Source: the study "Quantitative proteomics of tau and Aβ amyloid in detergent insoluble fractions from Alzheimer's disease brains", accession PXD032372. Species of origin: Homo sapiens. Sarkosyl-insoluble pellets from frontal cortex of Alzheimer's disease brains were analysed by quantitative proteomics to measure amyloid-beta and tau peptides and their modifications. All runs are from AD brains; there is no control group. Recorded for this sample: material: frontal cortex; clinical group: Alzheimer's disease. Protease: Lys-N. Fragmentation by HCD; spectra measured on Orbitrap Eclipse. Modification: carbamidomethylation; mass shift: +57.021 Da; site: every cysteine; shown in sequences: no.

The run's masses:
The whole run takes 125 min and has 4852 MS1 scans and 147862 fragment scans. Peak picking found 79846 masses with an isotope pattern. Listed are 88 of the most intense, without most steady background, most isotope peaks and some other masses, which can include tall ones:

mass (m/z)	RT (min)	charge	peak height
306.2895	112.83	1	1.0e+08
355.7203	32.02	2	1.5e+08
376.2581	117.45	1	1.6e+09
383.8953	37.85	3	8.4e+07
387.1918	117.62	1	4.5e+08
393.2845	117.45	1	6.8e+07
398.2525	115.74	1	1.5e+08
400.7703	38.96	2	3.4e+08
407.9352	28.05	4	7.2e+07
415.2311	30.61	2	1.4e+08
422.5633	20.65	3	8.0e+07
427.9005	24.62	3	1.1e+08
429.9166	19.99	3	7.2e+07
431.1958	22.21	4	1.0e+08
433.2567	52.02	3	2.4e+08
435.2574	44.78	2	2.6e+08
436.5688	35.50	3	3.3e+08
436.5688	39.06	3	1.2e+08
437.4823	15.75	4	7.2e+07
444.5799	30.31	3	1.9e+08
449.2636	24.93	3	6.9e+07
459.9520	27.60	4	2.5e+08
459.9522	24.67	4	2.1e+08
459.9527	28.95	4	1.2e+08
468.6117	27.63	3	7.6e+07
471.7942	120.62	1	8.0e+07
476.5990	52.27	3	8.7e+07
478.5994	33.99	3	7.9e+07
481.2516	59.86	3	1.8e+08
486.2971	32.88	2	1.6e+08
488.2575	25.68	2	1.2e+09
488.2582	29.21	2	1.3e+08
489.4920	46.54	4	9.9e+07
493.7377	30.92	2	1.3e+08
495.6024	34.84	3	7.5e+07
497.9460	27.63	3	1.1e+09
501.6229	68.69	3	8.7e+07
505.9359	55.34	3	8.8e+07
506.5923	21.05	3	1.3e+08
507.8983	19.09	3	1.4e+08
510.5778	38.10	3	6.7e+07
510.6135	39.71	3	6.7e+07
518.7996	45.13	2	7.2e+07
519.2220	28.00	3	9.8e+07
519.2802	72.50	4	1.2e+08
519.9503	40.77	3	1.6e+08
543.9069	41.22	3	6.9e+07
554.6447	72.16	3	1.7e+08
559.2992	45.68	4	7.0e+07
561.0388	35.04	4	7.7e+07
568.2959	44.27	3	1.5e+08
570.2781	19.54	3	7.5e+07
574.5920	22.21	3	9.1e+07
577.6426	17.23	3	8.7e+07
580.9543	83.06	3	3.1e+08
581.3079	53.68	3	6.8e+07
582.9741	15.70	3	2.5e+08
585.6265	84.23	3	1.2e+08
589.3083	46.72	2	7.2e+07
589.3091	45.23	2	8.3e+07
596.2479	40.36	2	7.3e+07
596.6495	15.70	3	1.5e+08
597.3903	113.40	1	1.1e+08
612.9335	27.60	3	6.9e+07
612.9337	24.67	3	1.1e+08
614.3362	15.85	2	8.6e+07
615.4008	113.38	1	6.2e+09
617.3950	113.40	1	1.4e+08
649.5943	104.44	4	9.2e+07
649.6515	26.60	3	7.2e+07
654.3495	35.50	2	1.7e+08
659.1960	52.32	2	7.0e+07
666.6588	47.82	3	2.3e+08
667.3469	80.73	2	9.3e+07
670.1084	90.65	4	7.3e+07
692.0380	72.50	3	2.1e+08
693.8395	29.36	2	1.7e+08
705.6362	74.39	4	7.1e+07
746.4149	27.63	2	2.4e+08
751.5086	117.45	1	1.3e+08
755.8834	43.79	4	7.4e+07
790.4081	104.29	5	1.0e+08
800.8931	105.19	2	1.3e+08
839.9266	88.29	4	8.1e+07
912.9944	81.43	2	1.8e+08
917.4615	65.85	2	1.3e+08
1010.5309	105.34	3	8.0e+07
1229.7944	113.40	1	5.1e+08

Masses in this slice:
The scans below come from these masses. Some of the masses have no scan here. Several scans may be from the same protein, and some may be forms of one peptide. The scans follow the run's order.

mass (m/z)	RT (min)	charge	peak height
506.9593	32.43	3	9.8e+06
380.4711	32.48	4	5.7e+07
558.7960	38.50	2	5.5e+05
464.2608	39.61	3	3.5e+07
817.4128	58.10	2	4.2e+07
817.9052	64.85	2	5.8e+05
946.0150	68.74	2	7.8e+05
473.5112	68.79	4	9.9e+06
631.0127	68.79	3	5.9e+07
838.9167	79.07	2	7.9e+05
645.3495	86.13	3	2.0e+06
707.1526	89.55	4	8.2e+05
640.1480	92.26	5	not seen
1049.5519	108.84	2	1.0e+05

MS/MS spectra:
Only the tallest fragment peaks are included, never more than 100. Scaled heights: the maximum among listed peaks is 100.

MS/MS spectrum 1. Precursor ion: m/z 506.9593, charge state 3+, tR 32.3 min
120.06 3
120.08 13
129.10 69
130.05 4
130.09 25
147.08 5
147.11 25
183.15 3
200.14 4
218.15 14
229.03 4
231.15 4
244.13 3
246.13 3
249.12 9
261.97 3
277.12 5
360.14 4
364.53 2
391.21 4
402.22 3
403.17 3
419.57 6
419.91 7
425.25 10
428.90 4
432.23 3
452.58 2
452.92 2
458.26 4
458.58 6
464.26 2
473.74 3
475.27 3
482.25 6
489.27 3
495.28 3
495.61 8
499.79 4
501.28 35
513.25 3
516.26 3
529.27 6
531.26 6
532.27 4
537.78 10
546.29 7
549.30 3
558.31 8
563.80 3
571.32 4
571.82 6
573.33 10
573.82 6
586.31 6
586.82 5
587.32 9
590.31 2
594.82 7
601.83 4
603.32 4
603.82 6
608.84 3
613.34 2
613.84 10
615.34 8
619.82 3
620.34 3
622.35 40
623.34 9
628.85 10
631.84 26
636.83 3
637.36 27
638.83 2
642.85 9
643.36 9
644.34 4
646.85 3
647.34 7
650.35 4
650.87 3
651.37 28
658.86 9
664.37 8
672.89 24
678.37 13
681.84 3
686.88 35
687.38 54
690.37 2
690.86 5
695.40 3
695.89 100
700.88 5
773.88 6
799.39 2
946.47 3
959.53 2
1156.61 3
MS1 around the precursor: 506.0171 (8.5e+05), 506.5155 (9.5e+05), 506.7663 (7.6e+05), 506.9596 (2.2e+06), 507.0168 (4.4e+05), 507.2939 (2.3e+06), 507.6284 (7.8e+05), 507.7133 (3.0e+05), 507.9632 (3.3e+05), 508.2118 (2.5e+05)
Assignments:
mz,ion
147.11,y1 +K
218.15,y2 +A
959.53,y8
622.35,y11 2+ +AGR
695.89,y12 2+ +F
489.27,b8 2+
546.29,b9 2+ +N
594.82,b10 2+ +P
651.37,b11 2+ +L
686.88,b12 2+ +A
129.10,y1-H2O
130.09,y1-NH3
200.14,y2-H2O
613.84,y11-NH3 2+
687.38,y12-NH3 2+
402.22,b7-H2O 2+
537.78,b9-NH3 2+
586.31,b10-NH3 2+
642.85,b11-NH3 2+
678.37,b12-NH3 2+
501.28,precursor-NH3 3+
432.23,FAGR internal
120.08,imm. F
Proposed sequence: KFAGRNFRNPLAK
Probability: 99%
Other candidates: none in contention
From: Alpha-enolase (ENO1, P06733)

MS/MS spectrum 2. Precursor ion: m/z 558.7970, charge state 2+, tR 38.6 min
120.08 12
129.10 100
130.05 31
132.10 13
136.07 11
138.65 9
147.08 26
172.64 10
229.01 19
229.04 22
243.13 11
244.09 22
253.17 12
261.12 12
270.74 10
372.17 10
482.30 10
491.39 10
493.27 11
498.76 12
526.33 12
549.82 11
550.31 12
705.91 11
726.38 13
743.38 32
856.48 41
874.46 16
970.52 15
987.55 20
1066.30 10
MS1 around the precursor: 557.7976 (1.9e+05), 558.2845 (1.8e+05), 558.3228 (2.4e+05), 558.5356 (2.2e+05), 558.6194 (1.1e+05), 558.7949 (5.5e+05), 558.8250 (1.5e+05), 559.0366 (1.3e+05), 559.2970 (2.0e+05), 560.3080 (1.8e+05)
Assignments:
mz,ion
147.08,y1 +Q
261.12,y2 +N
526.33,b5
743.38,b7 +CG
856.48,b8 +I
970.52,b9 +N
130.05,y1-NH3
244.09,y2-NH3
Proposed sequence: KVANLCGINQ
Probability: 90%
Other candidates: none in contention
From: Protein kinase C delta type (PRKCD, Q05655) (or a close relative)

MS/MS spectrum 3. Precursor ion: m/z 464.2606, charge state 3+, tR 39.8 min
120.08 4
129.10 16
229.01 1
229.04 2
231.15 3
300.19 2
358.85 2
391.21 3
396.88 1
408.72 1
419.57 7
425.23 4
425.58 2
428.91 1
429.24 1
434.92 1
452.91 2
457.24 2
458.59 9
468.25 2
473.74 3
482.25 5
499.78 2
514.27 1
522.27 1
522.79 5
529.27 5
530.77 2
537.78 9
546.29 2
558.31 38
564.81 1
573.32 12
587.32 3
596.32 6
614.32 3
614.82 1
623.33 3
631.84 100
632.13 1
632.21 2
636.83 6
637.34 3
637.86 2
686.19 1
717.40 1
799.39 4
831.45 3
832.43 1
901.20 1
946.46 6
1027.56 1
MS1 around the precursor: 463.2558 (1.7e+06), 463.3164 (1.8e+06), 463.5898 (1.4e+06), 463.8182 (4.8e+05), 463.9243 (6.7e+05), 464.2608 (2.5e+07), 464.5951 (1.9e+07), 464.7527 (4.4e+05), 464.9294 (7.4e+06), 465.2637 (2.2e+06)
Compared with scan 1, the neutral mass is about 128.10 Da lighter. Shared peaks include that scan's b9 2+. Moved by the same mass, divided by the ion's charge: scan 1's y8 to 831.45 (y7 here), y11 2+ to 558.31 (y10 2+ here), y12 2+ to 631.84 (y11 2+ here).
Assignments:
mz,ion
300.19,y3 +PLA
717.40,y6 +FRN
831.45,y7 +N
522.79,y9 2+ +GR
558.31,y10 2+ +A
631.84,y11 2+ +F
546.29,b9 2+
514.27,y9-NH3 2+
623.33,y11-NH3 2+
537.78,b9-NH3 2+
458.59,precursor-NH3 3+
120.08,imm. F
Proposed sequence: KFAGRNFRNPLA
Probability: 99%
Other candidates: none in contention
From: Alpha-enolase (ENO1, P06733)

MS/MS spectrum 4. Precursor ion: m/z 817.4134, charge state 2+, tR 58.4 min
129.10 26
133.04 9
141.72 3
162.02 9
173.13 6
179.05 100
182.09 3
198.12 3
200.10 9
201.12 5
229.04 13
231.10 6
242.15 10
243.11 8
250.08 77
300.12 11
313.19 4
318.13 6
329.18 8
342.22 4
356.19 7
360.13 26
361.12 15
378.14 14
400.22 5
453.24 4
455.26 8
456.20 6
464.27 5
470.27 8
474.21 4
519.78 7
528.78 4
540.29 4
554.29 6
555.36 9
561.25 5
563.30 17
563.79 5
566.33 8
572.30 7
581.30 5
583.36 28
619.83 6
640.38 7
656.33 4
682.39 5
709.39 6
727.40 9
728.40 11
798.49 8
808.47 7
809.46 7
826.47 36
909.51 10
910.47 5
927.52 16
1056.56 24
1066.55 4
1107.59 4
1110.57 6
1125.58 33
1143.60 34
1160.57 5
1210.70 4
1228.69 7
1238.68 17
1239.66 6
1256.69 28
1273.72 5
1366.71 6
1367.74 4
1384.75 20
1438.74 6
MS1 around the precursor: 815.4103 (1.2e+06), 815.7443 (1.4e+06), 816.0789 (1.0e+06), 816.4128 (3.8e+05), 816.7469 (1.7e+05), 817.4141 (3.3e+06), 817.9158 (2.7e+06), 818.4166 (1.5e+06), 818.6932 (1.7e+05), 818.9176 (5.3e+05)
Assignments:
mz,ion
179.05,y1 +C
250.08,y2 +A
378.14,y3 +Q
342.22,b3 +KVN
470.27,b4 +Q
583.36,b5 +I
640.38,b6 +G
727.40,b7 +S
826.47,b8 +V
927.52,b9 +T
464.27,b9 2+
1056.56,b10 +E
528.78,b10 2+
1143.60,b11 +S
572.30,b11 2+
1256.69,b12 +L
1384.75,b13 +Q
728.40,b14 2+ +A
360.13,y3-H2O
361.12,y3-NH3
453.24,b4-NH3
566.33,b5-NH3
709.39,b7-H2O
808.47,b8-H2O
809.46,b8-NH3
909.51,b9-H2O
455.26,b9-H2O 2+
519.78,b10-H2O 2+
1125.58,b11-H2O
563.30,b11-H2O 2+
563.79,b11-NH3 2+
1238.68,b12-H2O
1239.66,b12-NH3
619.83,b12-H2O 2+
1366.71,b13-H2O
1367.74,b13-NH3
1438.74,b14-NH3
555.36,a5
798.49,a8
1228.69,a12
173.13,VT-CO internal
200.10,QA internal
201.12,VT internal
231.10,TE internal
242.15,QI internal
243.11,NQ internal
300.12,TES-H2O internal
313.19,LQA internal
318.13,TES internal
329.18,SLQ internal
356.19,NQI internal
400.22,SLQA internal
133.04,imm. C(cam)
Proposed sequence: KVNQIGSVTESLQAC
Probability: 80%
Other candidates: KVNQIGSVTESIQAC, 20%
The I/L forms fit the peaks equally well.
From: Alpha-enolase (ENO1, P06733) (or a close relative)

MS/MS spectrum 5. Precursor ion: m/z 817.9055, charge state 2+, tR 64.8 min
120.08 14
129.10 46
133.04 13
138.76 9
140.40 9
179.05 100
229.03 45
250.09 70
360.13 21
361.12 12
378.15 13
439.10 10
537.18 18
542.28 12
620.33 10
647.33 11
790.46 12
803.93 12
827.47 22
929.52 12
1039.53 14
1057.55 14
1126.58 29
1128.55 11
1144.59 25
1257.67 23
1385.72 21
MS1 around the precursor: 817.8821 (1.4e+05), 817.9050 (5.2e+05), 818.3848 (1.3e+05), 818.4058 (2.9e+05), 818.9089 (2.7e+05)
Assignments:
mz,ion
179.05,y1 +C
250.09,y2 +A
378.15,y3 +Q
827.47,b8
1057.55,b10 +TE
1144.59,b11 +S
1257.67,b12 +L
1385.72,b13 +Q
360.13,y3-H2O
361.12,y3-NH3
1039.53,b10-H2O
1126.58,b11-H2O
620.33,b12-H2O 2+
133.04,imm. C(cam)
Proposed sequence: KVN[Deamidated]QIGSVTESLQAC
Probability: 80%
Other candidates: KVN[Deamidated]QIGSVTESIQAC, 5%
The I/L forms fit the peaks equally well.
From: Alpha-enolase (ENO1, P06733) (or a close relative)

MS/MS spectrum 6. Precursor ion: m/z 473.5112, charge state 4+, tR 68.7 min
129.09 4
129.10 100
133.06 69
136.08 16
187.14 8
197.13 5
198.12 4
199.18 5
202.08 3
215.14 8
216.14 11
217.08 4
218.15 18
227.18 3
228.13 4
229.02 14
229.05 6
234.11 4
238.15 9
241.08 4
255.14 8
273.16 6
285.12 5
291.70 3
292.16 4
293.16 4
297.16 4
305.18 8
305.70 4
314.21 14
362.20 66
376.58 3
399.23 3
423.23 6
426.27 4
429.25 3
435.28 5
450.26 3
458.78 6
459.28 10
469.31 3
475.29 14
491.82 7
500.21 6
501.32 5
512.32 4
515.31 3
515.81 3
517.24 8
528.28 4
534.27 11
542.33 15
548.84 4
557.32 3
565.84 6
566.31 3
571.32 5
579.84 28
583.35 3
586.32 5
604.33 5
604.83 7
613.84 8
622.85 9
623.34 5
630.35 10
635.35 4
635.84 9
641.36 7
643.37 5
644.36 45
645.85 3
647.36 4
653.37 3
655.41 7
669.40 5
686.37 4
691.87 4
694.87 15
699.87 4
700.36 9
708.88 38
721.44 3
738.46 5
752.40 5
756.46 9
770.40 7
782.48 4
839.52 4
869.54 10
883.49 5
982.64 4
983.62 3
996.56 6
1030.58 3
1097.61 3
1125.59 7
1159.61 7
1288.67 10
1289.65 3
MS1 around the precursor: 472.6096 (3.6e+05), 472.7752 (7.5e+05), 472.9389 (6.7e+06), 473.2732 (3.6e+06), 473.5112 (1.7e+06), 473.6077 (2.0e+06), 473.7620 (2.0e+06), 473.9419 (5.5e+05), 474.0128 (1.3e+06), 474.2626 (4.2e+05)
Assignments:
mz,ion
218.15,y2 +KA
305.18,y3 +S
362.20,y4 +G
475.29,y5 +L
238.15,y5 2+
604.33,y6 +E
622.85,y11 2+
292.16,b2 +KY
534.27,b4 +NQ
647.36,b5 +L
458.78,b7 2+ +LR
515.31,b8 2+ +I
579.84,b9 2+ +E
644.36,b10 2+ +E
708.88,b11 2+ +E
586.32,y6-H2O
613.84,y11-H2O 2+
517.24,b4-NH3
450.26,b7-NH3 2+
571.32,b9-NH3 2+
635.35,b10-H2O 2+
635.84,b10-NH3 2+
699.87,b11-H2O 2+
700.36,b11-NH3 2+
255.14,GSK-H2O internal
273.16,GSK internal
399.23,RIE internal
512.32,LRIE internal
528.28,RIEE internal
136.08,imm. Y
515.81,b8 2+ isotope
Proposed sequence: KYNQLLRIEEELGSKA
Probability: 99%
Other candidates: none in contention
From: Alpha-enolase (ENO1, P06733)
Looks chimeric with: KKGDILTLLNSTN, 3+, precursor 472.94. Ions: y1 133.06, y2 234.11, b5 542.33, b6 655.41, b7 756.46, b8 869.54

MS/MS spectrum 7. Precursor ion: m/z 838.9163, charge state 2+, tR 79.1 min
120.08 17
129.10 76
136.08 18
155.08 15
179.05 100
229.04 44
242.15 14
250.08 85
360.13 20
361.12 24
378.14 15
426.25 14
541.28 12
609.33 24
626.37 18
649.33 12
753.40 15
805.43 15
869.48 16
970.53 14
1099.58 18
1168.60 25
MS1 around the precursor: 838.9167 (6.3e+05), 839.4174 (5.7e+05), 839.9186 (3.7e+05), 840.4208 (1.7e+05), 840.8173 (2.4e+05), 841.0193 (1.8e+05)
Assignments:
mz,ion
179.05,y1 +C
250.08,y2 +A
378.14,y3 +Q
626.37,b5
869.48,b8 +GSV
970.53,b9 +T
1099.58,b10 +E
360.13,y3-H2O
361.12,y3-NH3
609.33,b5-NH3
541.28,b10-H2O 2+
1168.60,b11-H2O
Proposed sequence: [Carbamyl]-KVNQIGSVTESLQAC
Probability: 70%
Other candidates: [Carbamyl]-KVNQIGSVTESIQAC, 5%
The I/L forms fit the peaks equally well.
From: Alpha-enolase (ENO1, P06733) (or a close relative), if the peptide is right

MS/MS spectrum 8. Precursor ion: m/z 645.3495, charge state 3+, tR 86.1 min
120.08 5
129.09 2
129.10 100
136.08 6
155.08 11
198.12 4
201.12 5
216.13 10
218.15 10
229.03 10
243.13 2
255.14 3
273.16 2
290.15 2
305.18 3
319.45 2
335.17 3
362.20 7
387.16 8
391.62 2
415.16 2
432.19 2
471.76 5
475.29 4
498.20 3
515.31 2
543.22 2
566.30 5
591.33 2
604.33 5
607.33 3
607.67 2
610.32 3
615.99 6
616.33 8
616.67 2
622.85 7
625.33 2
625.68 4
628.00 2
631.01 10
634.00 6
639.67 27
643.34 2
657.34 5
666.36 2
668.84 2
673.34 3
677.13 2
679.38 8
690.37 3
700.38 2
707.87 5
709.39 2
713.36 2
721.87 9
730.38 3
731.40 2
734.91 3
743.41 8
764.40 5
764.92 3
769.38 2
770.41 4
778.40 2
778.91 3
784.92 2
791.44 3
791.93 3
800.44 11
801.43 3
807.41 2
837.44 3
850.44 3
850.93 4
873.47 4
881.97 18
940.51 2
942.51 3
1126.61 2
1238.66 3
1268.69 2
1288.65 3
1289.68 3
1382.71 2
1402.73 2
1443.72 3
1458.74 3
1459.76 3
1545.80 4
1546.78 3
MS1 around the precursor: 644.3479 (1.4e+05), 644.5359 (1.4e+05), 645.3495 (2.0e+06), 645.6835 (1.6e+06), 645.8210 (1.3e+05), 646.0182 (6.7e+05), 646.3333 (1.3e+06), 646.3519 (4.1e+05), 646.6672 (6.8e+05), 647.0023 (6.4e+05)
Compared with scan 6, the neutral mass is about 43.01 Da heavier. The peaks in common include scan 6's y2, y3, y4, y5, y6 and y11 2+. Moved by the same mass, divided by the ion's charge: that scan's b2 to 335.17, b11 2+ to 730.38.
Assignments:
mz,ion
218.15,y2 +KA
305.18,y3 +S
362.20,y4 +G
475.29,y5 +L
604.33,y6 +E
566.30,y10 2+
622.85,y11 2+ +L
679.38,y12 2+ +L
743.41,y13 2+ +Q
800.44,y14 2+ +N
881.97,y15 2+ +Y
335.17,b2 +[Carbamyl]-KY
1459.76,b11
730.38,b11 2+
201.12,y2-NH3
734.91,y13-NH3 2+
791.44,y14-H2O 2+
791.93,y14-NH3 2+
873.47,y15-NH3 2+
432.19,b3-NH3
942.51,b7-NH3
471.76,b7-NH3 2+
657.34,b10-NH3 2+
721.87,b11-NH3 2+
778.40,b12-NH3 2+
850.44,b14-NH3 2+
639.67,precursor-NH3 3+
255.14,GSK-H2O internal
273.16,GSK internal
136.08,imm. Y
850.93,b14-NH3 2+ isotope
Proposed sequence: [Carbamyl]-KYNQLLRIEEELGSKA
Probability: 80%
Other candidates: K[Carbamyl]YNQLLRIEEELGSKA, 5%
The doubt is over which residue is modified.
From: Alpha-enolase (ENO1, P06733)

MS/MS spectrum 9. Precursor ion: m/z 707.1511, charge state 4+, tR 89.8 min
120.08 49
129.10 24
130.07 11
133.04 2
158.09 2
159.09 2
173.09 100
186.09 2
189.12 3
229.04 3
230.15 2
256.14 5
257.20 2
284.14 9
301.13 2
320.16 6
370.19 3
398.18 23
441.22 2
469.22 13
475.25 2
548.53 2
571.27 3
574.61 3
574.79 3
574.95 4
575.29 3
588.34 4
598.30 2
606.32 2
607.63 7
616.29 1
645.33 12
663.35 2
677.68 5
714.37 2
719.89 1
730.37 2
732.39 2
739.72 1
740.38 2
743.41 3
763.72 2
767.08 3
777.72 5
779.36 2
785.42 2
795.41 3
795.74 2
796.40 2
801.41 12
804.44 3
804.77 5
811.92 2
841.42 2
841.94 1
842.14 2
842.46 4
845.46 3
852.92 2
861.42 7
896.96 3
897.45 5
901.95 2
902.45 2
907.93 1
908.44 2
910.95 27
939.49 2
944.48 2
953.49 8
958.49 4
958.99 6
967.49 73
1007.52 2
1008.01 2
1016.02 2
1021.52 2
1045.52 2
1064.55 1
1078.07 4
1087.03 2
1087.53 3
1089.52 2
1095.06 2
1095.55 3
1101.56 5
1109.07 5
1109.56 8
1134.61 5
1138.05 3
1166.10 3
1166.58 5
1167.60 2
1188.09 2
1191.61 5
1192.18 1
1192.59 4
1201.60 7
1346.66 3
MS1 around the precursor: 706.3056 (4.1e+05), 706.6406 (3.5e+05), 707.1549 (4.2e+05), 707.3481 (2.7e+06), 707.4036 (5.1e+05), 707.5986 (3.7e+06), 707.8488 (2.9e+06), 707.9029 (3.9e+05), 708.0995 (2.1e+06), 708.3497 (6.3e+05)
Assignments:
mz,ion
189.12,y2 +VA
953.49,y17 2+
257.20,b2 +KK
129.10,b2 2+
939.49,b16 2+
804.44,b21 3+
842.14,b22 3+ +L
944.48,y17-H2O 2+
804.77,b21 3+ isotope
842.46,b22 3+ isotope
Proposed sequence: KKPIPRISQAEEEDQQLLGHLLLVA
Probability: 90%
Other candidates: none in contention
From: Adenosine 5'-monophosphoramidase HINT2 (HINT2, Q9BX68)

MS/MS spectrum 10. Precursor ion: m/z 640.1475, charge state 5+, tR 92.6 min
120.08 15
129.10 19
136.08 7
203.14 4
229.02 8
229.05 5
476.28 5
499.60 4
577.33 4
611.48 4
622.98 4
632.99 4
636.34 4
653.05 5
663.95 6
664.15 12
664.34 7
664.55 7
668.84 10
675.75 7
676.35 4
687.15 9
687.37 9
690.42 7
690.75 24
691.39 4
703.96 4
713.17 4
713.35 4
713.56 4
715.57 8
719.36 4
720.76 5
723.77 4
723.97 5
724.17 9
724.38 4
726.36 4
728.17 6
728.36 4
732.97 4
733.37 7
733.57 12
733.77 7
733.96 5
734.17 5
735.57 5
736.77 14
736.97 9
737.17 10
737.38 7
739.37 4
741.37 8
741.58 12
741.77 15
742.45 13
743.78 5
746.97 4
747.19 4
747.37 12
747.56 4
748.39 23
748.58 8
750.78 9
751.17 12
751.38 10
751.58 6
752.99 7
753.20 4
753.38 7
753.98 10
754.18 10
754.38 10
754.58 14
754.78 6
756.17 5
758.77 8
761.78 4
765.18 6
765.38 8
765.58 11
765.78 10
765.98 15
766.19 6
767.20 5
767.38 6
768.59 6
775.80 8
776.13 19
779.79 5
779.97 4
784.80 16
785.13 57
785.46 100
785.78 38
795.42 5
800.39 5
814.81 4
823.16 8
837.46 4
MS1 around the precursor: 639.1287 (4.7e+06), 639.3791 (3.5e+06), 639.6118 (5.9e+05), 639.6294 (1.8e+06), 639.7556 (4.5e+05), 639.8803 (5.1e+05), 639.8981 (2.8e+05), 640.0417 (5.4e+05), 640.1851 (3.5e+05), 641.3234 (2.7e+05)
Assignments: no ion series assigned
Proposed sequence: not identified

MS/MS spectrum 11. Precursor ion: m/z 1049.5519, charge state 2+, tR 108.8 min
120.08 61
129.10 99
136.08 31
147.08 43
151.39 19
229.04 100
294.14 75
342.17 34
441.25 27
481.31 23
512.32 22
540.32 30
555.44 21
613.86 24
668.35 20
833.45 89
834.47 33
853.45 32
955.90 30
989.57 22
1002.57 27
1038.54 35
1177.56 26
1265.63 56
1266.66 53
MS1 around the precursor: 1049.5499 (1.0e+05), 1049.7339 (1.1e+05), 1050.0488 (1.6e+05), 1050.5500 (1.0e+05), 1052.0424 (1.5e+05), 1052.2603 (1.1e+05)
Assignments:
mz,ion
147.08,y1 +Q
294.14,y2 +F
833.45,y7
342.17,b3 +[Acetyl]-ADL
1265.63,b12
853.45,b16 2+
1177.56,b11-NH3
441.25,PPVF internal
540.32,PPVFV internal
120.08,imm. F
Proposed sequence: [Acetyl]-ADLANEEKPAIAPPVFVFQ
Probability: 30%
Other candidates: none in contention
From: Ran-binding protein 3 (RANBP3, Q9H6Z4), if the peptide is right

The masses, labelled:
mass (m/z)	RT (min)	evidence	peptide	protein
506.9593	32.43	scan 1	KFAGRNFRNPLAK	ENO1
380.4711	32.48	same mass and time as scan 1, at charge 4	KFAGRNFRNPLAK	ENO1
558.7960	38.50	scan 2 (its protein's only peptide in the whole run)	KVANLCGINQ	PRKCD (or a close relative) (rests on one peptide)
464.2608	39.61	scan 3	KFAGRNFRNPLA	ENO1
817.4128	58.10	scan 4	KVNQIGSVTESLQAC (I or L uncertain)	ENO1 (or a close relative)
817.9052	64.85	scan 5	KVN[Deamidated]QIGSVTESLQAC (I or L uncertain)	ENO1 (or a close relative)
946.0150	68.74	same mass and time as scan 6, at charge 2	KYNQLLRIEEELGSKA	ENO1
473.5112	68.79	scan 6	KYNQLLRIEEELGSKA	ENO1
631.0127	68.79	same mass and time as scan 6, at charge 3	KYNQLLRIEEELGSKA	ENO1
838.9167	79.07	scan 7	[Carbamyl]-KVNQIGSVTESLQAC (uncertain)	ENO1 (or a close relative), if the peptide is right
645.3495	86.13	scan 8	[Carbamyl]-KYNQLLRIEEELGSKA (site uncertain)	ENO1
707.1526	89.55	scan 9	KKPIPRISQAEEEDQQLLGHLLLVA	HINT2
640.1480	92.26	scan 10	no label	-
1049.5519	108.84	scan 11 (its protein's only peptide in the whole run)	[Acetyl]-ADLANEEKPAIAPPVFVFQ (only a guess)	RANBP3, if the peptide is right (rests on one peptide)

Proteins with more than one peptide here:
- Scans 1, 3, 4, 5, 6 and 8: 4 peptides of Alpha-enolase (ENO1, P06733). These scans cover residues 343-357 and 406-434 of its 434 residues. 1 of the peptides could also come from a close relative. Scan 7 may belong here too.